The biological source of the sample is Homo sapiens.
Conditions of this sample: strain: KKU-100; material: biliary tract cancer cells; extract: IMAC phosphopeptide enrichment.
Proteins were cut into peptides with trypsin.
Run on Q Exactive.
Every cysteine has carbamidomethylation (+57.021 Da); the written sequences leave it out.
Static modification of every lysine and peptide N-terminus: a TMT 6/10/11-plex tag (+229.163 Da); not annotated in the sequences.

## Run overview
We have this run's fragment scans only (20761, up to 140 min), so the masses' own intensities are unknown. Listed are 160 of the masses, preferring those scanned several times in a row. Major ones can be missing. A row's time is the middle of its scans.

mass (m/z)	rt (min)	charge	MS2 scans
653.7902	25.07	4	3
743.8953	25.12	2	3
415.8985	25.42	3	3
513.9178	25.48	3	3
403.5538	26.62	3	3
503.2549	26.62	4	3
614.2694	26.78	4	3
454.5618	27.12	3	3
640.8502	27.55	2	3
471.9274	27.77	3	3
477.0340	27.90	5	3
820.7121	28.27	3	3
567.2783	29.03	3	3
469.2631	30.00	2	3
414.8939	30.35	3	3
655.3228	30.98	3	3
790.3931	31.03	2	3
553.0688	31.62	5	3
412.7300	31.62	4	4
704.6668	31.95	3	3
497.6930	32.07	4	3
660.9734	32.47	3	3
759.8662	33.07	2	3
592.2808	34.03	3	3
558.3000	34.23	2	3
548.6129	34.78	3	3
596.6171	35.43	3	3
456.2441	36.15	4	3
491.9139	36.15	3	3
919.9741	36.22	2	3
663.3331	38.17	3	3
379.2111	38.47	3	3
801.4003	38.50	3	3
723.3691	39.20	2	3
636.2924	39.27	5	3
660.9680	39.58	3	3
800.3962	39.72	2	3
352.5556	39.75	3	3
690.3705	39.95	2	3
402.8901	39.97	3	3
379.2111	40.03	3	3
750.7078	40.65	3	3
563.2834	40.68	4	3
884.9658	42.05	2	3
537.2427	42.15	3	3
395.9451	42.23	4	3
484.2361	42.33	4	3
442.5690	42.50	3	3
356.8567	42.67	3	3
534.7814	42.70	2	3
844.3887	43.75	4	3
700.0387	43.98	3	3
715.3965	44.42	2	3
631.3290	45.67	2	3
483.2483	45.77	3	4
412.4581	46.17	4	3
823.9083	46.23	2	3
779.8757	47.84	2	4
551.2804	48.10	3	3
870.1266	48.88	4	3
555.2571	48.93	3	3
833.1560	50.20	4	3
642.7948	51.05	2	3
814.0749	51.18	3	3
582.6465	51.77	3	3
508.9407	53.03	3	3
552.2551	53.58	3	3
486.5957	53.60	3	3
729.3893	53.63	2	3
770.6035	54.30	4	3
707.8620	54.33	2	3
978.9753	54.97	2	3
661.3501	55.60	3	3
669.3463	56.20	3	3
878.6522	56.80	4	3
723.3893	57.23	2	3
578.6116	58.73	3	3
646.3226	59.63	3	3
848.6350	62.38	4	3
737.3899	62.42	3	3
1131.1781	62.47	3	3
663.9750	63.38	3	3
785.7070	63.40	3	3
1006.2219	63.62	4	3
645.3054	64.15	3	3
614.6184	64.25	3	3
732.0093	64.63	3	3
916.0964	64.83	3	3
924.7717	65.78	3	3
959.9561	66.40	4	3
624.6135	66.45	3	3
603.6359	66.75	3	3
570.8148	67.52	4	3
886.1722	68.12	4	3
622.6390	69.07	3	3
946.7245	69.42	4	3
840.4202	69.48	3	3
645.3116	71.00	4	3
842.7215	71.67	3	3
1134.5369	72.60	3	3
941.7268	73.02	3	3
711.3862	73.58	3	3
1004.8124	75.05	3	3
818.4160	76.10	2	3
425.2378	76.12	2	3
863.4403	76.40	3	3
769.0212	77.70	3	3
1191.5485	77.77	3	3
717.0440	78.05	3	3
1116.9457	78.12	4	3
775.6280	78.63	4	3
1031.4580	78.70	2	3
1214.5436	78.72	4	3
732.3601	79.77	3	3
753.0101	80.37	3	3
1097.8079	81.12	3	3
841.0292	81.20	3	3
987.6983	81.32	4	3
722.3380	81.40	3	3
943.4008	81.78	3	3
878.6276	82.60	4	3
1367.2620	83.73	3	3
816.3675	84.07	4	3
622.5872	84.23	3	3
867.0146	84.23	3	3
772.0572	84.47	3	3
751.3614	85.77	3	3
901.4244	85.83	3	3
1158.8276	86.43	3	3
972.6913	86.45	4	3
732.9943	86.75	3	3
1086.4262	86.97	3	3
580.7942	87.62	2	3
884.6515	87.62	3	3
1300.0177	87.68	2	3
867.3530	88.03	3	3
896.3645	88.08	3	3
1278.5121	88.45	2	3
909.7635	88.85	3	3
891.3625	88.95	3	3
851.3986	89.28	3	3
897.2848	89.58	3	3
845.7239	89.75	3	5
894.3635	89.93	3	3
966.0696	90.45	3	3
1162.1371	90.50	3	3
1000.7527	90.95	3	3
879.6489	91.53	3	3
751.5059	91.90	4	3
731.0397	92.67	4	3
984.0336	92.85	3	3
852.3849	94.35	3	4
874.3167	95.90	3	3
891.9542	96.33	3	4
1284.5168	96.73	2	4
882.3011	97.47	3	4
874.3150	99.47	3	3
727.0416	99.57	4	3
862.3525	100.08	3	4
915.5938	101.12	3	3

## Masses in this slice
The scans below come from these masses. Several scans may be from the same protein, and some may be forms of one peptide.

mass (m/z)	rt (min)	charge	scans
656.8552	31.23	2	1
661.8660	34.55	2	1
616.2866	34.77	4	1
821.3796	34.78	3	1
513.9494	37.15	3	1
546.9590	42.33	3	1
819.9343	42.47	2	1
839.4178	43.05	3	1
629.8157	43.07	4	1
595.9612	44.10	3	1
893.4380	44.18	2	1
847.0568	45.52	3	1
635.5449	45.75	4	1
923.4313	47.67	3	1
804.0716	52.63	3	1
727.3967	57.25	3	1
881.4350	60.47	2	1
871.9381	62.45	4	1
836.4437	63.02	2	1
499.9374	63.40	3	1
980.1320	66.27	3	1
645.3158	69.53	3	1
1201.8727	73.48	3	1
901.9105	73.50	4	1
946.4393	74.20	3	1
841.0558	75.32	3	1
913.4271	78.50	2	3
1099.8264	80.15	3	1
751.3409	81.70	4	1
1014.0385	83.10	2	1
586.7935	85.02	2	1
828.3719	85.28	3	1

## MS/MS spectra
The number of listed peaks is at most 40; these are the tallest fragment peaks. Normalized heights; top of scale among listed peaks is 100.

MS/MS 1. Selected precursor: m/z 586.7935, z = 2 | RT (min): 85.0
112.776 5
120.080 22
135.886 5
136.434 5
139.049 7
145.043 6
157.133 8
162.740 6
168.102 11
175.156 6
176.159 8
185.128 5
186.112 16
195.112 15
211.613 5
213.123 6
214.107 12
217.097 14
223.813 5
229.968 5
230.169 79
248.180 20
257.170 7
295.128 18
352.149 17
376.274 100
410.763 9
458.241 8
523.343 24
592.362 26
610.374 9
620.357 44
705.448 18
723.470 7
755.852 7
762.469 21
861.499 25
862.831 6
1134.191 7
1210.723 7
Identified fragments: no assignments
Hits: unknown

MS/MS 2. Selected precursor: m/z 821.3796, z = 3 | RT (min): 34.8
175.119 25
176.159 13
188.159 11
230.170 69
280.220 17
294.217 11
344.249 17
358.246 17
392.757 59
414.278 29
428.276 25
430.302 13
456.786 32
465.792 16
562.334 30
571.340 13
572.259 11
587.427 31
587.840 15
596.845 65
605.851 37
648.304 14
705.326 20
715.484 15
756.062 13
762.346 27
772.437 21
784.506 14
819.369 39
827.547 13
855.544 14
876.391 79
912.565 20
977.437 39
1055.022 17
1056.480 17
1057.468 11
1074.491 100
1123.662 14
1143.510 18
Identified fragments: [(175.119, "y1 +R"), (648.304, "y8"), (705.326, "y9 +G"), (762.346, "y10 +G"), (819.369, "y11 +G"), (876.391, "y12 +G"), (977.437, "y13 +T"), (1074.491, "y14 +P"), (587.427, "b1 +K"), (294.217, "b1 2+"), (715.484, "b2 +Q"), (358.246, "b2 2+"), (1056.480, "y14-H2O"), (1057.468, "y14-NH3"), (1143.510, "y15-H3PO4"), (572.259, "y15-H3PO4 2+"), (784.506, "b3-H3PO4"), (392.757, "b3-H3PO4 2+"), (855.544, "b4-H3PO4"), (428.276, "b4-H3PO4 2+"), (912.565, "b5-H3PO4"), (456.786, "b5-H3PO4 2+"), (1123.662, "b7-H3PO4"), (562.334, "b7-H3PO4 2+"), (230.170, "intact tag")]
Hits: {"KQS[Phospho]AGPNS[Phospho]PTGGGGGGGSGGTR": "high, 99%"}
Source protein: Zinc finger SWIM domain-containing protein 8 (ZSWIM8, A7E2V4)

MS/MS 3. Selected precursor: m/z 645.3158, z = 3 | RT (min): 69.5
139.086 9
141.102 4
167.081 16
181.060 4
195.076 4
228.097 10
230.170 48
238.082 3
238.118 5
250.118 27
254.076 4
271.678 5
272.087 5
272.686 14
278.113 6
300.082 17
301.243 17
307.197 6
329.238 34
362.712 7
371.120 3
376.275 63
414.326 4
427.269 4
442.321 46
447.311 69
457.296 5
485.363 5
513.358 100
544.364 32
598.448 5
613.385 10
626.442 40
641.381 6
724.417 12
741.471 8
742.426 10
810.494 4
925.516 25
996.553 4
Identified fragments: [(376.275, "y1 +K"), (447.311, "y2 +A"), (544.364, "y3 +P"), (272.686, "y3 2+"), (329.238, "b1 +V"), (442.321, "b2 +I"), (513.358, "b3 +A"), (626.442, "b4 +I"), (741.471, "b5 +D"), (613.385, "y4-H3PO4"), (307.197, "y4-H3PO4 2+"), (742.426, "y5-H3PO4"), (810.494, "b6-H3PO4"), (925.516, "b7-H3PO4"), (996.553, "b8-H3PO4"), (301.243, "a1"), (414.326, "a2"), (485.363, "a3"), (598.448, "a4"), (230.170, "intact tag")]
Hits: {"VIAIDS[Phospho]DAES[Phospho]PAK": "high, 99%"}
Source protein: Retinoblastoma-like protein 1 (RBL1, P28749)

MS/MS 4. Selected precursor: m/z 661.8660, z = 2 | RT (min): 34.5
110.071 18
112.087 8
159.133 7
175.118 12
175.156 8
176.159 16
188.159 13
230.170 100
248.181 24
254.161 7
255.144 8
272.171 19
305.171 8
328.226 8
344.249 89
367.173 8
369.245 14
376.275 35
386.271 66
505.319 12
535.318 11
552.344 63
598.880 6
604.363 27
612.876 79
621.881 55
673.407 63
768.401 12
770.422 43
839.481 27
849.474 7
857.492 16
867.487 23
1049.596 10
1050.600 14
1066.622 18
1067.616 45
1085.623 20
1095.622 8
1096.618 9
Identified fragments: [(376.275, "y1 +K"), (505.319, "y2 +E"), (673.407, "y4 +PA"), (386.271, "b1 +R"), (839.481, "y6-H3PO4"), (552.344, "b3-H3PO4"), (849.474, "b6-H3PO4"), (612.876, "precursor-H3PO4 2+"), (112.087, "R-NH3 immonium"), (230.170, "intact tag")]
Hits: {"RPS[Phospho]PAEK": "high, 99%"}
Source protein: Echinoderm microtubule-associated protein-like 4 (EML4, Q9HC35)

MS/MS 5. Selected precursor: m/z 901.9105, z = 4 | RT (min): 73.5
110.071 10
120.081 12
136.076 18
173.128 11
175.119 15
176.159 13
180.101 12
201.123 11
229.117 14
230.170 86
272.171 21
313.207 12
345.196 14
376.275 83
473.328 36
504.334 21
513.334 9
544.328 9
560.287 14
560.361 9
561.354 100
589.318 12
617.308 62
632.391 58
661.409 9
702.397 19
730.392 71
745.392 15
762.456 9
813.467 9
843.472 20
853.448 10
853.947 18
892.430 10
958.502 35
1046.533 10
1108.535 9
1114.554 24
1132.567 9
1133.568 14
Identified fragments: [(376.275, "y1 +K"), (504.334, "y2 +Q"), (561.354, "y3 +G"), (632.391, "y4 +A"), (345.196, "b1 +D"), (560.287, "b3 +SQ"), (617.308, "b4 +G"), (730.392, "b5 +L"), (843.472, "b6 +L"), (958.502, "b7 +D"), (1132.567, "b9 +SS"), (544.328, "y3-NH3"), (1114.554, "b9-H2O"), (702.397, "a5"), (173.128, "internal SL-CO"), (201.123, "internal SL"), (229.117, "internal LD"), (230.170, "intact tag"), (1133.568, "b9 isotope")]
Hits: {"DSQGLLDSSLM[Oxidation]AS[Phospho]GTASRSEDEES[Phospho]LAGQK at M+1": "very low, 10%", "DSQGLLDSSLM[Oxidation]ASGTASRS[Phospho]EDEES[Phospho]LAGQK at M+1": "very low, 10%", "DSQGLLDSSLM[Oxidation]ASGTAS[Phospho]RSEDEES[Phospho]LAGQK at M+1": "very low, 10%", "DSQGLLDSSLM[Oxidation]AS[Phospho]GTASRS[Phospho]EDEESLAGQK at M+1": "very low, 10%"}
Source protein: Microspherule protein 1 (MCRS1, Q96EZ8), if the peptide is right

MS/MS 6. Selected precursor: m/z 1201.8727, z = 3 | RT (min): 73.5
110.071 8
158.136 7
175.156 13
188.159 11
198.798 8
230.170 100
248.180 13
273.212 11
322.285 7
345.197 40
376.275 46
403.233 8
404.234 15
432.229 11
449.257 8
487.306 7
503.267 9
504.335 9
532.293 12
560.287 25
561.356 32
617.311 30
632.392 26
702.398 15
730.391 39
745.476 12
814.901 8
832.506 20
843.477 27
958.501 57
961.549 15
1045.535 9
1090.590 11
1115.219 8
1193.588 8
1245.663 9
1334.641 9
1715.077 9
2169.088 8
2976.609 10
Identified fragments: [(376.275, "y1 +K"), (504.335, "y2 +Q"), (561.356, "y3 +G"), (632.392, "y4 +A"), (745.476, "y5 +L"), (832.506, "y6 +S"), (961.549, "y7 +E"), (1090.590, "y8 +E"), (345.197, "b1 +D"), (432.229, "b2 +S"), (560.287, "b3 +Q"), (617.311, "b4 +G"), (730.391, "b5 +L"), (843.477, "b6 +L"), (958.501, "b7 +D"), (1045.535, "b8 +S"), (487.306, "y2-NH3"), (404.234, "a2"), (532.293, "a3"), (702.398, "a5"), (230.170, "intact tag")]
Hits: {"DSQGLLDSSLM[Oxidation]AS[Phospho]GTASRS[Phospho]EDEESLAGQK": "very low, 20%", "DSQGLLDSSLM[Oxidation]ASGTAS[Phospho]RS[Phospho]EDEESLAGQK": "very low, 15%", "DSQGLLDSSLM[Oxidation]AS[Phospho]GTAS[Phospho]RSEDEESLAGQK": "very low, 15%", "DSQGLLDSSLM[Oxidation]ASGT[Phospho]ASRS[Phospho]EDEESLAGQK": "very low, 10%"}
Source protein: Microspherule protein 1 (MCRS1, Q96EZ8), if the peptide is right

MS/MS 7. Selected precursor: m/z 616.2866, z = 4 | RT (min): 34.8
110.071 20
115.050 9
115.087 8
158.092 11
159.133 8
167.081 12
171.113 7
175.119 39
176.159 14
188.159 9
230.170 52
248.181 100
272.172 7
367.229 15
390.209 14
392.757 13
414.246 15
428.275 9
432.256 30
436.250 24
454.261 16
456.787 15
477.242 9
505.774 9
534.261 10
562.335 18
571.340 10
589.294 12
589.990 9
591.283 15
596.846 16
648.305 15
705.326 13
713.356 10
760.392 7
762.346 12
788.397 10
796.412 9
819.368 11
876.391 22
Same neutral mass as scan 2, in a different charge state and at about the same time. Recurring here: that scan's y1, y8, y9, y10, y11 and y12.
Identified fragments: [(175.119, "y1 +R"), (390.209, "y4 +GGT"), (477.242, "y5 +S"), (534.261, "y6 +G"), (591.283, "y7 +G"), (648.305, "y8 +G"), (705.326, "y9 +G"), (762.346, "y10 +G"), (819.368, "y11 +G"), (876.391, "y12 +G"), (505.774, "b5 2+"), (158.092, "y1-NH3"), (392.757, "b3-H3PO4 2+"), (428.275, "b4-H3PO4 2+"), (456.787, "b5-H3PO4 2+"), (562.335, "b7-H3PO4 2+"), (230.170, "intact tag")]
Hits: {"KQS[Phospho]AGPNS[Phospho]PTGGGGGGGSGGTR": "fairly high, 85%", "KQS[Phospho]AGPNSPT[Phospho]GGGGGGGSGGTR": "very low, 10%"}
Source protein: Zinc finger SWIM domain-containing protein 8 (ZSWIM8, A7E2V4)

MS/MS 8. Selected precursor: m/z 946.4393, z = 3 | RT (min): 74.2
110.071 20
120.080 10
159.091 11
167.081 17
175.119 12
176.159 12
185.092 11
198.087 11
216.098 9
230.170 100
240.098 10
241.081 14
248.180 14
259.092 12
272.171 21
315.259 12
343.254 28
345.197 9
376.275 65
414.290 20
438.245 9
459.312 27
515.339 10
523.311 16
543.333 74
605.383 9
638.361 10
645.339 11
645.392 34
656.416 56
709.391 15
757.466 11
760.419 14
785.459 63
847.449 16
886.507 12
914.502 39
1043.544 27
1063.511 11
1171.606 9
Identified fragments: [(376.275, "y1 +K"), (523.311, "y2 +M[Oxidation]"), (709.391, "y3 +W"), (343.254, "b1 +I"), (414.290, "b2 +A"), (543.333, "b3 +E"), (656.416, "b4 +L"), (785.459, "b5 +E"), (914.502, "b6 +E"), (1043.544, "b7 +E"), (1171.606, "b8 +Q"), (459.312, "y2-CH4SO"), (645.392, "y3-CH4SO"), (760.419, "y4-CH4SO"), (315.259, "a1"), (515.339, "a3"), (757.466, "a5"), (886.507, "a6"), (198.087, "internal QS-H2O"), (216.098, "internal QS"), (241.081, "internal EE-H2O"), (259.092, "internal EE"), (159.091, "W immonium"), (230.170, "intact tag")]
Hits: {"IAELEEEQSQGSTTNS[Phospho]DWM[Oxidation]K": "very low, 35%", "IAELEEEQSQGSTT[Phospho]NSDWM[Oxidation]K": "very low, 15%", "IAELEEEQSQGS[Phospho]TTNSDWM[Oxidation]K": "very low, 15%", "IAELEEEQS[Phospho]QGSTTNSDWM[Oxidation]K": "very low, 15%"}
Source protein: Microtubule-associated protein 1B (MAP1B, P46821)

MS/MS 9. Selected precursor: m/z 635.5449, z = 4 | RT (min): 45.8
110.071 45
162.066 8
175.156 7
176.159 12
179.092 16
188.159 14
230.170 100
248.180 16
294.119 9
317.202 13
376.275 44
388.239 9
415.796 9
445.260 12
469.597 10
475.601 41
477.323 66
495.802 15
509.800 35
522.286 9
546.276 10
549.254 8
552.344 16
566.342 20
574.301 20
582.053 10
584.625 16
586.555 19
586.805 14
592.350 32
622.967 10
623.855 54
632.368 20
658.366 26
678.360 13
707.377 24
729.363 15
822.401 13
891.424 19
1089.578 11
Identified fragments: [(376.275, "y1 +K"), (477.323, "y2 +T"), (592.350, "y3 +D"), (707.377, "y4 +D"), (822.401, "y5 +D"), (317.202, "b1 +S"), (388.239, "b2 +A"), (445.260, "b3 +G"), (574.301, "b4 +E"), (509.800, "b6 2+ +SK"), (566.342, "b7 2+ +L"), (623.855, "b8 2+ +D"), (891.424, "y6-H3PO4"), (658.366, "b9-H3PO4 2+"), (110.071, "H immonium"), (230.170, "intact tag")]
Hits: {"SAGESKLDS[Phospho]HS[Phospho]DDDTK": "high, 99%"}
Source protein: Centrosome-associated protein 350 (CEP350, Q5VT06)

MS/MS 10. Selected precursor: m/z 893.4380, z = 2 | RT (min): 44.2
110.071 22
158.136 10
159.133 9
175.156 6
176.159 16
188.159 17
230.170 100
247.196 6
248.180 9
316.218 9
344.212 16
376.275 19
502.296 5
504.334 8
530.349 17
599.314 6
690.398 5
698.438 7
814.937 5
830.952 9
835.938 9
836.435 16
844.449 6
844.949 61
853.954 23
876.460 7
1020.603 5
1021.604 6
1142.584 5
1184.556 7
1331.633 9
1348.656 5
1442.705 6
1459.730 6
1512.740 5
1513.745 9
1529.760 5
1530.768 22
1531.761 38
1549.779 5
Identified fragments: [(376.275, "y1 +K"), (504.334, "y2 +Q"), (690.398, "y4 +GE"), (876.460, "y6 +GE"), (344.212, "b1 +N"), (599.314, "b3-H3PO4"), (1184.556, "b9-H3PO4"), (316.218, "a1"), (502.296, "a2"), (844.449, "precursor-H3PO4 2+"), (230.170, "intact tag")]
Hits: {"NWS[Phospho]GRGEGEQK": "high, 99%"}
Source protein: Telomerase-binding protein EST1A (SMG6, Q86US8)

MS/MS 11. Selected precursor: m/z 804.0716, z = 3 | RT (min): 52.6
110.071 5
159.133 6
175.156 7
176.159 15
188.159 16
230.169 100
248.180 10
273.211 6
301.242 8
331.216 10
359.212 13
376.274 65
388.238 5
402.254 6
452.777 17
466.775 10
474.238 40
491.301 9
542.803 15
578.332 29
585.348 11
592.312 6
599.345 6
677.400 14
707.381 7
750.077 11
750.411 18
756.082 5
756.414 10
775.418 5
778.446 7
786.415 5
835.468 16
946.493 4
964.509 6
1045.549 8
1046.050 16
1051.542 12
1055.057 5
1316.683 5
Identified fragments: [(376.274, "y1 +K"), (491.301, "y2 +D"), (578.332, "y3 +S"), (677.400, "y4 +V"), (778.446, "y5 +T"), (835.468, "y6 +G"), (964.509, "y7 +E"), (1051.542, "y8 +S"), (359.212, "b1 +E"), (474.238, "b2 +D"), (466.775, "b4 2+ +TK"), (946.493, "y7-H2O"), (331.216, "a1"), (230.169, "intact tag")]
Hits: {"EDTKM[Oxidation]S[Phospho]ISEGTVSDK": "fairly high, 90%", "EDTKM[Oxidation]SIS[Phospho]EGTVSDK": "very low, 5%"}
Source protein: Microtubule-associated protein 1B (MAP1B, P46821)

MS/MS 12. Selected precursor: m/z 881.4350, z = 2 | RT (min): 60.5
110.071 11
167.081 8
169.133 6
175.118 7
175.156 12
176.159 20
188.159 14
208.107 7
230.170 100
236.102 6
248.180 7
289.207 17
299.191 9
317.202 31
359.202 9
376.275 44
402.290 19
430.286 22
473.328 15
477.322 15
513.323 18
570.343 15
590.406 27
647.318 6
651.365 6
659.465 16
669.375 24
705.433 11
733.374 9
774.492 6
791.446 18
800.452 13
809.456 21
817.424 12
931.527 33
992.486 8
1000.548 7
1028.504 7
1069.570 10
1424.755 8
Identified fragments: [(376.275, "y1 +K"), (477.322, "y2 +T"), (590.406, "y3 +L"), (705.433, "y4 +D"), (931.527, "y6 +PE"), (317.202, "b1 +S"), (430.286, "b2 +L"), (1000.548, "y7-H3PO4"), (513.323, "b3-CH4SO"), (733.374, "b5-H3PO4"), (289.207, "a1"), (402.290, "a2"), (230.170, "intact tag")]
Hits: {"SLM[Oxidation]SS[Phospho]PEDLTK": "fairly high, 85%", "SLM[Oxidation]S[Phospho]SPEDLTK": "very low, 5%"}
Source protein: Microtubule-associated protein 1B (MAP1B, P46821)

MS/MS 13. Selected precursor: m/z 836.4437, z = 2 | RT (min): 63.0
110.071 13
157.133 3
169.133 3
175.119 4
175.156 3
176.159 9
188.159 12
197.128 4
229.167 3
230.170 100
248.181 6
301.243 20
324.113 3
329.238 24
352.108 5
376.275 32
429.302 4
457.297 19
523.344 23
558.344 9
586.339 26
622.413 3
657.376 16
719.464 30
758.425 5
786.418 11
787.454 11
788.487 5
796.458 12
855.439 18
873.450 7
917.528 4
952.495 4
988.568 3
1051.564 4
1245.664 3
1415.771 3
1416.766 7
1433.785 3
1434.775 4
Identified fragments: [(376.275, "y1 +K"), (523.344, "y2 +F"), (622.413, "y3 +V"), (719.464, "y4 +P"), (329.238, "b1 +V"), (457.297, "b2 +Q"), (586.339, "b3 +E"), (657.376, "b4 +A"), (786.418, "b5 +E"), (788.487, "y5-H3PO4"), (917.528, "y6-H3PO4"), (988.568, "y7-H3PO4"), (1245.664, "y9-H3PO4"), (855.439, "b6-H3PO4"), (952.495, "b7-H3PO4"), (1051.564, "b8-H3PO4"), (301.243, "a1"), (429.302, "a2"), (558.344, "a3"), (758.425, "a5"), (787.454, "precursor-H3PO4 2+"), (169.133, "internal PV-CO"), (197.128, "internal PV"), (230.170, "intact tag")]
Hits: {"VQEAES[Phospho]PVFK": "high, 99%"}
Source protein: Sodium-dependent phosphate transporter 2 (SLC20A2, Q08357)

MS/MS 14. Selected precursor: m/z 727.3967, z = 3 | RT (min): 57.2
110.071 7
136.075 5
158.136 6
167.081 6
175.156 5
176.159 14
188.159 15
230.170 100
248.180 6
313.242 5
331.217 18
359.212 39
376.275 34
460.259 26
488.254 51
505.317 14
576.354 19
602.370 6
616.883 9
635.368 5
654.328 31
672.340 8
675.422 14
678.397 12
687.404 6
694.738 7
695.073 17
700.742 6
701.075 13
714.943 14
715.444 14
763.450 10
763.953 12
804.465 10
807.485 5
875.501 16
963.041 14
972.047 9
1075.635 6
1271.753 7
Identified fragments: [(376.275, "y1 +K"), (505.317, "y2 +E"), (576.354, "y3 +A"), (675.422, "y4 +V"), (804.465, "y5 +E"), (875.501, "y6 +A"), (616.883, "y7 2+ +K"), (714.943, "y9 2+ +PV"), (359.212, "b1 +E"), (488.254, "b2 +E"), (654.328, "b4-H3PO4"), (331.217, "a1"), (460.259, "a2"), (694.738, "precursor-H3PO4 3+"), (230.170, "intact tag"), (695.073, "precursor-H3PO4 3+ isotope"), (715.444, "y9 2+ isotope")]
Hits: {"EEPS[Phospho]PVKAEVAEK": "high, 99%"}
Source protein: Microtubule-associated protein 1B (MAP1B, P46821)

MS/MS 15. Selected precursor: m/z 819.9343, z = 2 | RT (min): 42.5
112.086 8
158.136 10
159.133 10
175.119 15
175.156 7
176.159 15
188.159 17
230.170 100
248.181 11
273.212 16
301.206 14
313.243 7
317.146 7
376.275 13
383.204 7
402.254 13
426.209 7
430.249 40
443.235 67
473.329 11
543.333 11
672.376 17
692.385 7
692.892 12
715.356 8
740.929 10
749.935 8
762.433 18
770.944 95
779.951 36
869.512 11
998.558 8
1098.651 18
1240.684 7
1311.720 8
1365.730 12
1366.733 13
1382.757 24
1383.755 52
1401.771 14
Identified fragments: [(175.119, "y1 +R"), (443.235, "y5"), (301.206, "b1 +A"), (430.249, "b2 +E"), (543.333, "b3 +I"), (672.376, "b4 +E"), (426.209, "y5-NH3"), (869.512, "y7-H3PO4"), (998.558, "y8-H3PO4"), (1240.684, "y10-H3PO4"), (1098.651, "b6-H3PO4"), (273.212, "a1"), (402.254, "a2"), (770.944, "precursor-H3PO4 2+"), (112.086, "R-NH3 immonium"), (230.170, "intact tag")]
Hits: {"AEIEKS[Phospho]PGGGR": "high, 99%"}
Source protein: Telomerase-binding protein EST1A (SMG6, Q86US8)

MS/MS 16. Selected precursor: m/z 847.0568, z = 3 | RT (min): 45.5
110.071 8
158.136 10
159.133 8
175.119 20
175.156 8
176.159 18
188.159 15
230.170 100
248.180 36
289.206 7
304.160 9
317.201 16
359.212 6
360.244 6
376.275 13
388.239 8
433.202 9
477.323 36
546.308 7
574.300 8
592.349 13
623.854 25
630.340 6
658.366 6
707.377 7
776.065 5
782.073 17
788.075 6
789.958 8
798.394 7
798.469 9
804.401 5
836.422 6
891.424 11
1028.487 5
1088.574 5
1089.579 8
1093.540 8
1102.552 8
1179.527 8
Same neutral mass as scan 9, at another charge and at about the same time. Recurring here: that scan's b1, b2, b4, b8 2+, y1, y2, y3 and y4.
Identified fragments: [(376.275, "y1 +K"), (477.323, "y2 +T"), (592.349, "y3 +D"), (707.377, "y4 +D"), (317.201, "b1 +S"), (388.239, "b2 +A"), (574.300, "b4 +GE"), (623.854, "b8 2+"), (891.424, "y6-H3PO4"), (1028.487, "y7-H3PO4"), (658.366, "b9-H3PO4 2+"), (289.206, "a1"), (360.244, "a2"), (546.308, "a4"), (110.071, "H immonium"), (230.170, "intact tag")]
Hits: {"SAGESKLDS[Phospho]HS[Phospho]DDDTK": "fairly high, 90%", "SAGES[Phospho]KLDSHS[Phospho]DDDTK": "very low, 5%"}
Source protein: Centrosome-associated protein 350 (CEP350, Q5VT06)

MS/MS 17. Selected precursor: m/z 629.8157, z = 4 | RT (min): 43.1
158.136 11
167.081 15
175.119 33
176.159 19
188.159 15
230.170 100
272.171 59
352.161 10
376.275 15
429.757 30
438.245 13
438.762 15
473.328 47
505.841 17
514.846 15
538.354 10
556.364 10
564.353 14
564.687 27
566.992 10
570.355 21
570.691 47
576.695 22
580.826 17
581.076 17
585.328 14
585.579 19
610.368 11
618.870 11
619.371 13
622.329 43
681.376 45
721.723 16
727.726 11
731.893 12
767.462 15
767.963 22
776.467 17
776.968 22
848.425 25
Identified fragments: [(175.119, "y1 +R"), (272.171, "y2 +P"), (438.245, "y4-H3PO4"), (622.329, "y6-H3PO4"), (848.425, "y8-H3PO4"), (731.893, "y12-H3PO4 2+"), (429.757, "b4-H3PO4 2+"), (230.170, "intact tag")]
Hits: {"S[Phospho]KSDGEAKPEPSPS[Phospho]PR": "low, 45%", "SKS[Phospho]DGEAKPEPSPS[Phospho]PR": "very low, 35%"}
Source protein: DNA (cytosine-5)-methyltransferase 1 (DNMT1, P26358)

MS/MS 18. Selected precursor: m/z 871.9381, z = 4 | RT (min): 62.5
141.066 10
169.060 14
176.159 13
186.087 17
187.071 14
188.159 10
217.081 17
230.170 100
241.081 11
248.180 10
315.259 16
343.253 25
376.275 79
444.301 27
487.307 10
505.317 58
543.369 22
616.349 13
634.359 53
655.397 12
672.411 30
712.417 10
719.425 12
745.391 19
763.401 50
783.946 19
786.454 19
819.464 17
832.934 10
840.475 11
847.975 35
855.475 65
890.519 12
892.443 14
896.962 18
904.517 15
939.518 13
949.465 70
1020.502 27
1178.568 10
Identified fragments: [(376.275, "y1 +K"), (505.317, "y2 +E"), (634.359, "y3 +E"), (763.401, "y4 +E"), (892.443, "y5 +E"), (949.465, "y6 +G"), (1020.502, "y7 +A"), (1178.568, "y9 +GT"), (343.253, "b1 +L"), (444.301, "b2 +T"), (543.369, "b3 +V"), (672.411, "b4 +E"), (786.454, "b5 +N"), (832.934, "b10 2+"), (896.962, "b12 2+ +AG"), (487.307, "y2-H2O"), (616.349, "y3-H2O"), (745.391, "y4-H2O"), (855.475, "b6-H3PO4"), (655.397, "b8-H3PO4 2+"), (719.425, "b9-H3PO4 2+"), (783.946, "b10-H3PO4 2+"), (819.464, "b11-H3PO4 2+"), (847.975, "b12-H3PO4 2+"), (904.517, "b13-H3PO4 2+"), (315.259, "a1"), (169.060, "internal EG-H2O"), (186.087, "internal GQ"), (187.071, "internal EG"), (217.081, "internal SE"), (712.417, "internal PKQE"), (840.475, "internal PKQEAG"), (230.170, "intact tag")]
Hits: {"LTVENS[Phospho]PKQEAGISEGQGTAGEEEEK": "high, 99%"}
Source protein: Density-regulated protein (DENR, O43583)

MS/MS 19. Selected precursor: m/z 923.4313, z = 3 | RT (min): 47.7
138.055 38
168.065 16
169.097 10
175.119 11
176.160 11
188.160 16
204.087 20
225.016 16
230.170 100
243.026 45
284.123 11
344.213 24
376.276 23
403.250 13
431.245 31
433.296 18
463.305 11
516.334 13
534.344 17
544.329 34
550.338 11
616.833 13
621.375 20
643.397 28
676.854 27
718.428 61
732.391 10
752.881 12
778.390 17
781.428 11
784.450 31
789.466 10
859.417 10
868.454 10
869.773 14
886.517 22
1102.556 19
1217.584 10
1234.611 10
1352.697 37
Identified fragments: [(376.276, "y1 +K"), (463.305, "y2 +S"), (550.338, "y3 +S"), (781.428, "y6 +GSS"), (868.454, "y7 +S"), (344.213, "b1 +N"), (431.245, "b2 +S"), (544.329, "b3 +L"), (643.397, "b4 +V"), (1102.556, "b9"), (1217.584, "b10 +D"), (403.250, "a2"), (516.334, "a3"), (230.170, "intact tag")]
Hits: {"NSLVTGGEDDRM[Oxidation]S[Phospho]VNSGSSSSK": "fairly high, 90%", "NSLVTGGEDDRM[Oxidation]SVNS[Phospho]GSSSSK": "very low, 5%"}
Source protein: Cohesin subunit SA-1 (STAG1, Q8WVM7)

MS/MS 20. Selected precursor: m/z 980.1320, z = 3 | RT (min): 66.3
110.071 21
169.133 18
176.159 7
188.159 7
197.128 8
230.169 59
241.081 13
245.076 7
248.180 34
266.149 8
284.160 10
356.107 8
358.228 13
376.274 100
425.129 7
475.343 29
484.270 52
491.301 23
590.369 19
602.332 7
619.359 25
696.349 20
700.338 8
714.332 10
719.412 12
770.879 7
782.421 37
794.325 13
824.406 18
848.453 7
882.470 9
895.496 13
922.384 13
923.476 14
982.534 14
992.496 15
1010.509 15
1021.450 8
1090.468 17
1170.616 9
Identified fragments: [(376.274, "y1 +K"), (491.301, "y2 +D"), (619.359, "y3 +Q"), (782.421, "y4 +Y"), (982.534, "y6 +SL"), (1170.616, "y8 +ST"), (358.228, "b1 +Q"), (794.325, "b5"), (922.384, "b6 +Q"), (1021.450, "b7 +V"), (602.332, "y3-NH3"), (484.270, "b3-H3PO4"), (696.349, "b5-H3PO4"), (824.406, "b6-H3PO4"), (923.476, "b7-H3PO4"), (1010.509, "b8-H3PO4"), (1090.468, "b8-H2O"), (169.133, "internal PV-CO"), (197.128, "internal PV"), (266.149, "internal VSP-H2O"), (284.160, "internal VSP"), (230.169, "intact tag")]
Hits: {"QGS[Phospho]PDQVSPVSEM[Oxidation]TSTSLYQDK": "high, 99%"}
Source protein: Microtubule-associated protein 1B (MAP1B, P46821)

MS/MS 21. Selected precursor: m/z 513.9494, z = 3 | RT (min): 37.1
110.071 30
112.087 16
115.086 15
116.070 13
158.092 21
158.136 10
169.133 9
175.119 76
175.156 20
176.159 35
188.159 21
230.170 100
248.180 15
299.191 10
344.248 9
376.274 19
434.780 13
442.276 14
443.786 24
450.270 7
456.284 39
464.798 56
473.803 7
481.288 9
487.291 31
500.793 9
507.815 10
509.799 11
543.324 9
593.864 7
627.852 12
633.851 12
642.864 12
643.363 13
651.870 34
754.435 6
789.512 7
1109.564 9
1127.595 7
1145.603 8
Identified fragments: [(175.119, "y1 +R"), (442.276, "y4 +PVA"), (543.324, "y5 +T"), (507.815, "y8 2+ +GGK"), (158.092, "y1-NH3"), (450.270, "b5-H3PO4 2+"), (500.793, "b6-H3PO4 2+"), (481.288, "precursor-H3PO4 3+"), (112.087, "R-NH3 immonium"), (230.170, "intact tag")]
Hits: {"S[Phospho]EGGKTPVAR": "fairly high, 90%"}
Source protein: Inhibitor of nuclear factor kappa-B kinase-interacting protein (IKBIP, Q70UQ0)

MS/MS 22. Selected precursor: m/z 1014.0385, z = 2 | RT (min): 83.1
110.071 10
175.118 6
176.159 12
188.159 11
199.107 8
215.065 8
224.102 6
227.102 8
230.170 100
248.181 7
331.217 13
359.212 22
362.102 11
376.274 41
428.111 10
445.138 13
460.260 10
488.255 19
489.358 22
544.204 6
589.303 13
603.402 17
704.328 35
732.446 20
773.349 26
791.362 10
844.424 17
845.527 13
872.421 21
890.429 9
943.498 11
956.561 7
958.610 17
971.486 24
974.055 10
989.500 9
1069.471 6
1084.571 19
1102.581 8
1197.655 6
Identified fragments: [(376.274, "y1 +K"), (489.358, "y2 +L"), (603.402, "y3 +N"), (732.446, "y4 +E"), (845.527, "y5 +I"), (958.610, "y6 +L"), (359.212, "b1 +E"), (488.255, "b2 +E"), (589.303, "b3 +T"), (704.328, "b4 +D"), (1069.471, "b7 +S[Phospho]VV"), (773.349, "b5-H3PO4"), (872.421, "b6-H3PO4"), (971.486, "b7-H3PO4"), (1084.571, "b8-H3PO4"), (1197.655, "b9-H3PO4"), (331.217, "a1"), (460.260, "a2"), (230.170, "intact tag")]
Hits: {"EETDS[Phospho]VVLIENLK": "high, 99%"}
Source protein: Interleukin-13 receptor subunit alpha-1 (IL13RA1, P78552)

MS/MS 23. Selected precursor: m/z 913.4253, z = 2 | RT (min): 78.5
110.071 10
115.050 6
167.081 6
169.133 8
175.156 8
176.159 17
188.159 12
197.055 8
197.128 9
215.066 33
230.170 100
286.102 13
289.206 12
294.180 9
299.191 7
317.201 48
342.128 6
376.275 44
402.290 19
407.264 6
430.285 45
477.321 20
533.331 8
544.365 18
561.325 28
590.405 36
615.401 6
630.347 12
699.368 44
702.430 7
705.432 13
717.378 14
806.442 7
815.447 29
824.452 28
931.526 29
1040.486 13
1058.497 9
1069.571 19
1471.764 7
Compared with scan 12, the neutral mass is about 63.98 Da heavier. Recurring here: scan 12's b1, b2, y1, y2, y3, y4 and y6.
Identified fragments: [(376.275, "y1 +K"), (477.321, "y2 +T"), (590.405, "y3 +L"), (705.432, "y4 +D"), (931.526, "y6 +PE"), (317.201, "b1 +S"), (430.285, "b2 +L"), (561.325, "b3 +M"), (630.347, "b4-H3PO4"), (289.206, "a1"), (402.290, "a2"), (533.331, "a3"), (342.128, "internal PED"), (230.170, "intact tag")]
Hits: {"SLMS[Phospho]S[Phospho]PEDLTK": "high, 99%"}
Source protein: Microtubule-associated protein 1B (MAP1B, P46821)

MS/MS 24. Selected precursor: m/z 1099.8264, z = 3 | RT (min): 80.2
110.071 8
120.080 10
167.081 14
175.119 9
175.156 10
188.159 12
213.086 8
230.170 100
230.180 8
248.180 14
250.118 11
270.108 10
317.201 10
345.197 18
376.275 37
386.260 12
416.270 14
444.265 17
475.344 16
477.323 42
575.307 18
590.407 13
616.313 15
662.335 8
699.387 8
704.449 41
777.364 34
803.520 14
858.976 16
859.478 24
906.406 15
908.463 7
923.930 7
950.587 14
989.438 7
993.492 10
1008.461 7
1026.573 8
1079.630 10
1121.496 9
Identified fragments: [(376.275, "y1 +K"), (477.323, "y2 +T"), (590.407, "y3 +I"), (704.449, "y4 +N"), (803.520, "y5 +V"), (950.587, "y6 +F"), (1079.630, "y7 +E"), (345.197, "b1 +D"), (444.265, "b2 +V"), (317.201, "a1"), (416.270, "a2"), (120.080, "F immonium"), (230.170, "intact tag")]
Hits: {"DVM[Oxidation]SDETNNEETES[Phospho]PSQEFVNITK": "very low, 30%", "DVM[Oxidation]S[Phospho]DETNNEETESPSQEFVNITK": "very low, 30%", "DVM[Oxidation]SDET[Phospho]NNEETESPSQEFVNITK": "very low, 15%", "DVM[Oxidation]SDETNNEETESPS[Phospho]QEFVNITK": "very low, 5%"}
Source protein: Microtubule-associated protein 1B (MAP1B, P46821)

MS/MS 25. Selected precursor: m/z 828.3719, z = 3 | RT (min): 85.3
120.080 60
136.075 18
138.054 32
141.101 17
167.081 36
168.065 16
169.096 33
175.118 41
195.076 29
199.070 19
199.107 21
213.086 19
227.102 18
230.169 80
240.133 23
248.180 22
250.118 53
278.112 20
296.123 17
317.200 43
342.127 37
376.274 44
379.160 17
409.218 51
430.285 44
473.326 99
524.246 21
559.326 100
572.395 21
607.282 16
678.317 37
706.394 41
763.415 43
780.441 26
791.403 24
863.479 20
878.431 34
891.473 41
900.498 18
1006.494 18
Identified fragments: [(175.118, "y1 +R"), (409.218, "y3 +FS"), (524.246, "y4 +D"), (317.200, "b1 +S"), (430.285, "b2 +I"), (559.326, "b3 +E"), (706.394, "b4 +F"), (763.415, "b5 +G"), (891.473, "b6 +Q"), (607.282, "y5-CH4SO"), (678.317, "y6-CH4SO"), (791.403, "y7-CH4SO"), (878.431, "y8-CH4SO"), (1006.494, "y9-CH4SO"), (863.479, "a6"), (120.080, "F immonium"), (230.169, "intact tag")]
Hits: {"SIEFGQES[Phospho]PEQSLAM[Oxidation]DFSR": "medium, 75%", "SIEFGQESPEQS[Phospho]LAM[Oxidation]DFSR": "very low, 25%"}
Source protein: Microtubule-associated protein 1B (MAP1B, P46821)

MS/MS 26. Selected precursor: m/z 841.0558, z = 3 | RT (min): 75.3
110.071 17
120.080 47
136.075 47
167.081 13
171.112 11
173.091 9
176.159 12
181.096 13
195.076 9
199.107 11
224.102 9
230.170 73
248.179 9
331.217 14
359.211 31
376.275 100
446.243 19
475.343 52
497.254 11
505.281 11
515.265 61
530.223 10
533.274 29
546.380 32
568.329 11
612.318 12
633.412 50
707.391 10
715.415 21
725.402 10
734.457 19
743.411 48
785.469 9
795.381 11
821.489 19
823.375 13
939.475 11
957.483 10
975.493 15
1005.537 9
Identified fragments: [(376.275, "y1 +K"), (475.343, "y2 +V"), (546.380, "y3 +A"), (633.412, "y4 +S"), (734.457, "y5 +T"), (821.489, "y6 +S"), (359.211, "b1 +E"), (446.243, "b2 +S"), (533.274, "b3 +S"), (743.411, "b5 +PL"), (1005.537, "y8-H3PO4"), (515.265, "b3-H2O"), (612.318, "b4-H2O"), (725.402, "b5-H2O"), (975.493, "b7-H3PO4"), (331.217, "a1"), (505.281, "a3"), (715.415, "a5"), (171.112, "internal AV"), (181.096, "internal PT-H2O"), (199.107, "internal PT"), (120.080, "F immonium"), (136.075, "Y immonium"), (230.170, "intact tag")]
Hits: {"ESSPLYS[Phospho]PTFS[Phospho]DSTSAVK": "medium, 70%", "ESSPLYS[Phospho]PT[Phospho]FSDSTSAVK": "very low, 15%", "ESSPLYSPT[Phospho]FS[Phospho]DSTSAVK": "very low, 5%"}
Source protein: Microtubule-associated protein 1B (MAP1B, P46821)

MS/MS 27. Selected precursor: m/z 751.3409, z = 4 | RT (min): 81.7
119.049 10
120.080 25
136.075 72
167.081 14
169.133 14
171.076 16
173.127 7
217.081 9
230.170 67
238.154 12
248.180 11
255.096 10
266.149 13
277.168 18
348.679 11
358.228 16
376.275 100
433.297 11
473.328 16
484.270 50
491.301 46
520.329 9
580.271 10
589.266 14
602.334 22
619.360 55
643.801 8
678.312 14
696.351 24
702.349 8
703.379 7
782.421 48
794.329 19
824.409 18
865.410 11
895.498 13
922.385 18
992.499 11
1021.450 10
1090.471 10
Against scan 20, this peptide measures about 63.96 Da heavier. Shared peaks include scan 20's b1, b5, b6, b7, y1, y2, y3 and y4.
Identified fragments: [(376.275, "y1 +K"), (491.301, "y2 +D"), (619.360, "y3 +Q"), (782.421, "y4 +Y"), (895.498, "y5 +L"), (358.228, "b1 +Q"), (794.329, "b5"), (922.385, "b6 +Q"), (1021.450, "b7 +V"), (602.334, "y3-NH3"), (484.270, "b3-H3PO4"), (696.351, "b5-H3PO4"), (824.409, "b6-H3PO4"), (1090.471, "b8-H3PO4"), (217.081, "internal SE"), (136.075, "Y immonium"), (230.170, "intact tag")]
Hits: {"QGS[Phospho]PDQVS[Phospho]PVSEMTSTSLYQDK": "fairly high, 95%"}
Source protein: Microtubule-associated protein 1B (MAP1B, P46821)

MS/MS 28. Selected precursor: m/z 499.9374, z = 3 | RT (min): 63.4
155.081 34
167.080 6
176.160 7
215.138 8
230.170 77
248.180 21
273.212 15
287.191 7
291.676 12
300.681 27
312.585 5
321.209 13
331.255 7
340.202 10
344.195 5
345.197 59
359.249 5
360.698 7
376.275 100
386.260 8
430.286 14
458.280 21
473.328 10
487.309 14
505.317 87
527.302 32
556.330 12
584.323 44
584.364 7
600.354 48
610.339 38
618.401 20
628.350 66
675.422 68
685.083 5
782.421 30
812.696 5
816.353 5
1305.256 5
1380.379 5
Identified fragments: [(376.275, "y1 +K"), (505.317, "y2 +E"), (618.401, "y3 +L"), (675.422, "y4 +G"), (345.197, "b1 +D"), (458.280, "b2 +L"), (359.249, "y1-NH3"), (487.309, "y2-H2O"), (527.302, "b3-H3PO4"), (628.350, "b4-H3PO4"), (782.421, "b6-H3PO4"), (430.286, "a2"), (155.081, "internal PG"), (230.170, "intact tag")]
Hits: {"DLS[Phospho]TPGLEK": "medium, 75%", "DLST[Phospho]PGLEK": "very low, 25%"}
Source protein: Microtubule-associated protein 1B (MAP1B, P46821)

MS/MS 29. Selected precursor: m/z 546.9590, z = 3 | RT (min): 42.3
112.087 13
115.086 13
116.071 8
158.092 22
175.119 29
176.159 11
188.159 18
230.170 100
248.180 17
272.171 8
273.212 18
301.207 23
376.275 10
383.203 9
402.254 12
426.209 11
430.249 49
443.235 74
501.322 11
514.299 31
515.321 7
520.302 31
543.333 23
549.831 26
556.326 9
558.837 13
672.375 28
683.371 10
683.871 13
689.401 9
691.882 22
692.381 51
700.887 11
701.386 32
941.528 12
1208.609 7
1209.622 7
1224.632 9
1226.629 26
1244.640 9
Same neutral mass as scan 15, in a different charge state and at about the same time. The peaks in common include that scan's b1, b2, b3, b4, y1 and y5.
Identified fragments: [(175.119, "y1 +R"), (443.235, "y5"), (1209.622, "y9"), (301.207, "b1 +A"), (430.249, "b2 +E"), (543.333, "b3 +I"), (672.375, "b4 +E"), (515.321, "b5 2+ +K"), (158.092, "y1-NH3"), (426.209, "y5-NH3"), (556.326, "y9-H3PO4 2+"), (549.831, "b6-H3PO4 2+"), (273.212, "a1"), (402.254, "a2"), (514.299, "precursor-H3PO4 3+"), (112.087, "R-NH3 immonium"), (230.170, "intact tag")]
Hits: {"AEIEKS[Phospho]PGGGR": "high, 99%"}
Source protein: Telomerase-binding protein EST1A (SMG6, Q86US8)

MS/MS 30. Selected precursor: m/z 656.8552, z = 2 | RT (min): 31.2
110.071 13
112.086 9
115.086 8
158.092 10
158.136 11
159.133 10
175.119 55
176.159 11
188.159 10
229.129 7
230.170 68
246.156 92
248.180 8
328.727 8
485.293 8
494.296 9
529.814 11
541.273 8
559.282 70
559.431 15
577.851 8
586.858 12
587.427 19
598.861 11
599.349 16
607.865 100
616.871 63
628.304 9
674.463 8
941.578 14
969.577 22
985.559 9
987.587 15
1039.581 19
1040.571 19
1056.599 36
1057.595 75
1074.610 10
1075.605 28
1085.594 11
Identified fragments: [(175.119, "y1 +R"), (246.156, "y2 +A"), (559.282, "y5 +PSE"), (587.427, "b1 +K"), (158.092, "y1-NH3"), (229.129, "y2-NH3"), (541.273, "y5-H2O"), (628.304, "y6-H3PO4"), (969.577, "b5-H3PO4"), (485.293, "b5-H3PO4 2+"), (559.431, "a1"), (607.865, "precursor-H3PO4 2+"), (112.086, "R-NH3 immonium"), (230.170, "intact tag")]
Hits: {"KS[Phospho]PSEAR": "fairly high, 90%", "KSPS[Phospho]EAR": "very low, 5%"}
Source protein: Microtubule-associated protein 1B (MAP1B, P46821)

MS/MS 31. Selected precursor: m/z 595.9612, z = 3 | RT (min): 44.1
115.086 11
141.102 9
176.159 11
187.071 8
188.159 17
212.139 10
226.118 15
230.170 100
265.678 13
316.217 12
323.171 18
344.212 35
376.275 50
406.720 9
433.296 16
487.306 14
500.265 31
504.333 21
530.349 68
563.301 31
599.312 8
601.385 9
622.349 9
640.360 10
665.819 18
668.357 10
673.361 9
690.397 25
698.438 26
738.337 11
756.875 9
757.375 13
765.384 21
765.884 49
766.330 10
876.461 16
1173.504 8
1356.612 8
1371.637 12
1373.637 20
The same neutral mass as scan 10, in a different charge state and at about the same time. Shared peaks include scan 10's b1, y1, y2, y4 and y6.
Identified fragments: [(376.275, "y1 +K"), (504.333, "y2 +Q"), (690.397, "y4 +GE"), (876.461, "y6 +GE"), (344.212, "b1 +N"), (487.306, "y2-NH3"), (599.312, "b3-H3PO4"), (406.720, "b5-H3PO4 2+"), (316.217, "a1"), (563.301, "precursor-H3PO4 3+"), (230.170, "intact tag")]
Hits: {"NWS[Phospho]GRGEGEQK": "high, 99%"}
Source protein: Telomerase-binding protein EST1A (SMG6, Q86US8)

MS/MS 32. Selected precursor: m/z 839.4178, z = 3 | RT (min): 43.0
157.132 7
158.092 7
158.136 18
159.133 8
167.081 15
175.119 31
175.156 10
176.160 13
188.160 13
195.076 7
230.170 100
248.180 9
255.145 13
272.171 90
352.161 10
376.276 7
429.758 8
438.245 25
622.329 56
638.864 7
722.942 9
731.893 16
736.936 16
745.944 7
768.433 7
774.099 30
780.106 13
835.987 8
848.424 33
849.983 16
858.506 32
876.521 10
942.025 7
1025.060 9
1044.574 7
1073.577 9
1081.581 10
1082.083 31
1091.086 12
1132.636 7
Identified fragments: [(175.119, "y1 +R"), (272.171, "y2 +P"), (158.092, "y1-NH3"), (255.145, "y2-NH3"), (438.245, "y4-H3PO4"), (622.329, "y6-H3PO4"), (848.424, "y8-H3PO4"), (638.864, "y10-H3PO4 2+"), (731.893, "y12-H3PO4 2+"), (858.506, "b4-H3PO4"), (429.758, "b4-H3PO4 2+"), (1044.574, "b6-H3PO4"), (736.936, "b8-H3PO4 2+"), (849.983, "b10-H3PO4 2+"), (942.025, "b12-H3PO4 2+"), (230.170, "intact tag")]
Hits: {"S[Phospho]KSDGEAKPEPSPS[Phospho]PR": "low, 50%", "SKS[Phospho]DGEAKPEPSPS[Phospho]PR": "low, 40%"}
Source protein: DNA (cytosine-5)-methyltransferase 1 (DNMT1, P26358)

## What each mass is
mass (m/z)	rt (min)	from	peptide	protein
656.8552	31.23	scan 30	KS[Phospho]PSEAR (site uncertain)	MAP1B
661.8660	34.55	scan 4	RPS[Phospho]PAEK	EML4
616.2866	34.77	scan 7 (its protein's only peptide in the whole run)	KQS[Phospho]AGPNS[Phospho]PTGGGGGGGSGGTR (site uncertain)	ZSWIM8 (rests on one peptide)
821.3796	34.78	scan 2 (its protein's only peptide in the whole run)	KQS[Phospho]AGPNS[Phospho]PTGGGGGGGSGGTR	ZSWIM8 (rests on one peptide)
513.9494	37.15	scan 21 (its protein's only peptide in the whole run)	S[Phospho]EGGKTPVAR	IKBIP (rests on one peptide)
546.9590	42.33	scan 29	AEIEKS[Phospho]PGGGR	SMG6
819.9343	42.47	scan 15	AEIEKS[Phospho]PGGGR	SMG6
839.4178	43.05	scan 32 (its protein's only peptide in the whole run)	S[Phospho]KSDGEAKPEPSPS[Phospho]PR (site uncertain)	DNMT1 (rests on one peptide)
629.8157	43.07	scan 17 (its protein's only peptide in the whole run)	S[Phospho]KSDGEAKPEPSPS[Phospho]PR (site uncertain)	DNMT1 (rests on one peptide)
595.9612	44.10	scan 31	NWS[Phospho]GRGEGEQK	SMG6
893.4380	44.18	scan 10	NWS[Phospho]GRGEGEQK	SMG6
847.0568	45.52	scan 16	SAGESKLDS[Phospho]HS[Phospho]DDDTK (site uncertain)	CEP350
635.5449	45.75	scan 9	SAGESKLDS[Phospho]HS[Phospho]DDDTK	CEP350
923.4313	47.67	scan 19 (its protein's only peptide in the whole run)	NSLVTGGEDDRM[Oxidation]S[Phospho]VNSGSSSSK (site uncertain)	STAG1 (rests on one peptide)
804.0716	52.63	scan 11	EDTKM[Oxidation]S[Phospho]ISEGTVSDK (site uncertain)	MAP1B
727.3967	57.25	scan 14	EEPS[Phospho]PVKAEVAEK	MAP1B
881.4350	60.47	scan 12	SLM[Oxidation]SS[Phospho]PEDLTK (site uncertain)	MAP1B
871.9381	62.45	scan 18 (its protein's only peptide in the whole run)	LTVENS[Phospho]PKQEAGISEGQGTAGEEEEK	DENR (rests on one peptide)
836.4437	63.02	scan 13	VQEAES[Phospho]PVFK	SLC20A2
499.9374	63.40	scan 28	DLS[Phospho]TPGLEK (site uncertain)	MAP1B
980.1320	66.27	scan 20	QGS[Phospho]PDQVSPVSEM[Oxidation]TSTSLYQDK	MAP1B
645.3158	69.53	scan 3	VIAIDS[Phospho]DAES[Phospho]PAK	RBL1
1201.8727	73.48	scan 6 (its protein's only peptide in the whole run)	DSQGLLDSSLM[Oxidation]AS[Phospho]GTASRS[Phospho]EDEESLAGQK (only a guess)	MCRS1, if the peptide is right (rests on one peptide)
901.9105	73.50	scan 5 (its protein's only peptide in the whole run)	DSQGLLDSSLM[Oxidation]AS[Phospho]GTASRSEDEES[Phospho]LAGQK at M+1 (only a guess)	MCRS1, if the peptide is right (rests on one peptide)
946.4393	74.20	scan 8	IAELEEEQSQGSTTNS[Phospho]DWM[Oxidation]K (site uncertain)	MAP1B
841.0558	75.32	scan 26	ESSPLYS[Phospho]PTFS[Phospho]DSTSAVK (site uncertain)	MAP1B
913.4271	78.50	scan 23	SLMS[Phospho]S[Phospho]PEDLTK	MAP1B
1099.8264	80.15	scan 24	DVM[Oxidation]SDETNNEETES[Phospho]PSQEFVNITK (site uncertain)	MAP1B
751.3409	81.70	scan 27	QGS[Phospho]PDQVS[Phospho]PVSEMTSTSLYQDK	MAP1B
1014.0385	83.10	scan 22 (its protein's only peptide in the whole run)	EETDS[Phospho]VVLIENLK	IL13RA1 (rests on one peptide)
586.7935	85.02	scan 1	unknown	-
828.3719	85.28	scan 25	SIEFGQES[Phospho]PEQSLAM[Oxidation]DFSR (site uncertain)	MAP1B

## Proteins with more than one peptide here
- Scans 8, 11, 12, 14, 20, 23, 24, 25, 26, 27, 28 and 30: 10 peptides of Microtubule-associated protein 1B (MAP1B, P46821). These scans cover residues 328-347, 611-623, 828-838, 1141-1164, 1436-1457, 1515-1529, 1646-1664, 1791-1808, 1850-1858 and 2071-2077 of its 2468 residues.
- Scans 10, 15, 29 and 31: 2 peptides of Telomerase-binding protein EST1A (SMG6, Q86US8). These scans cover residues 198-208 and 330-340 of its 1419 residues.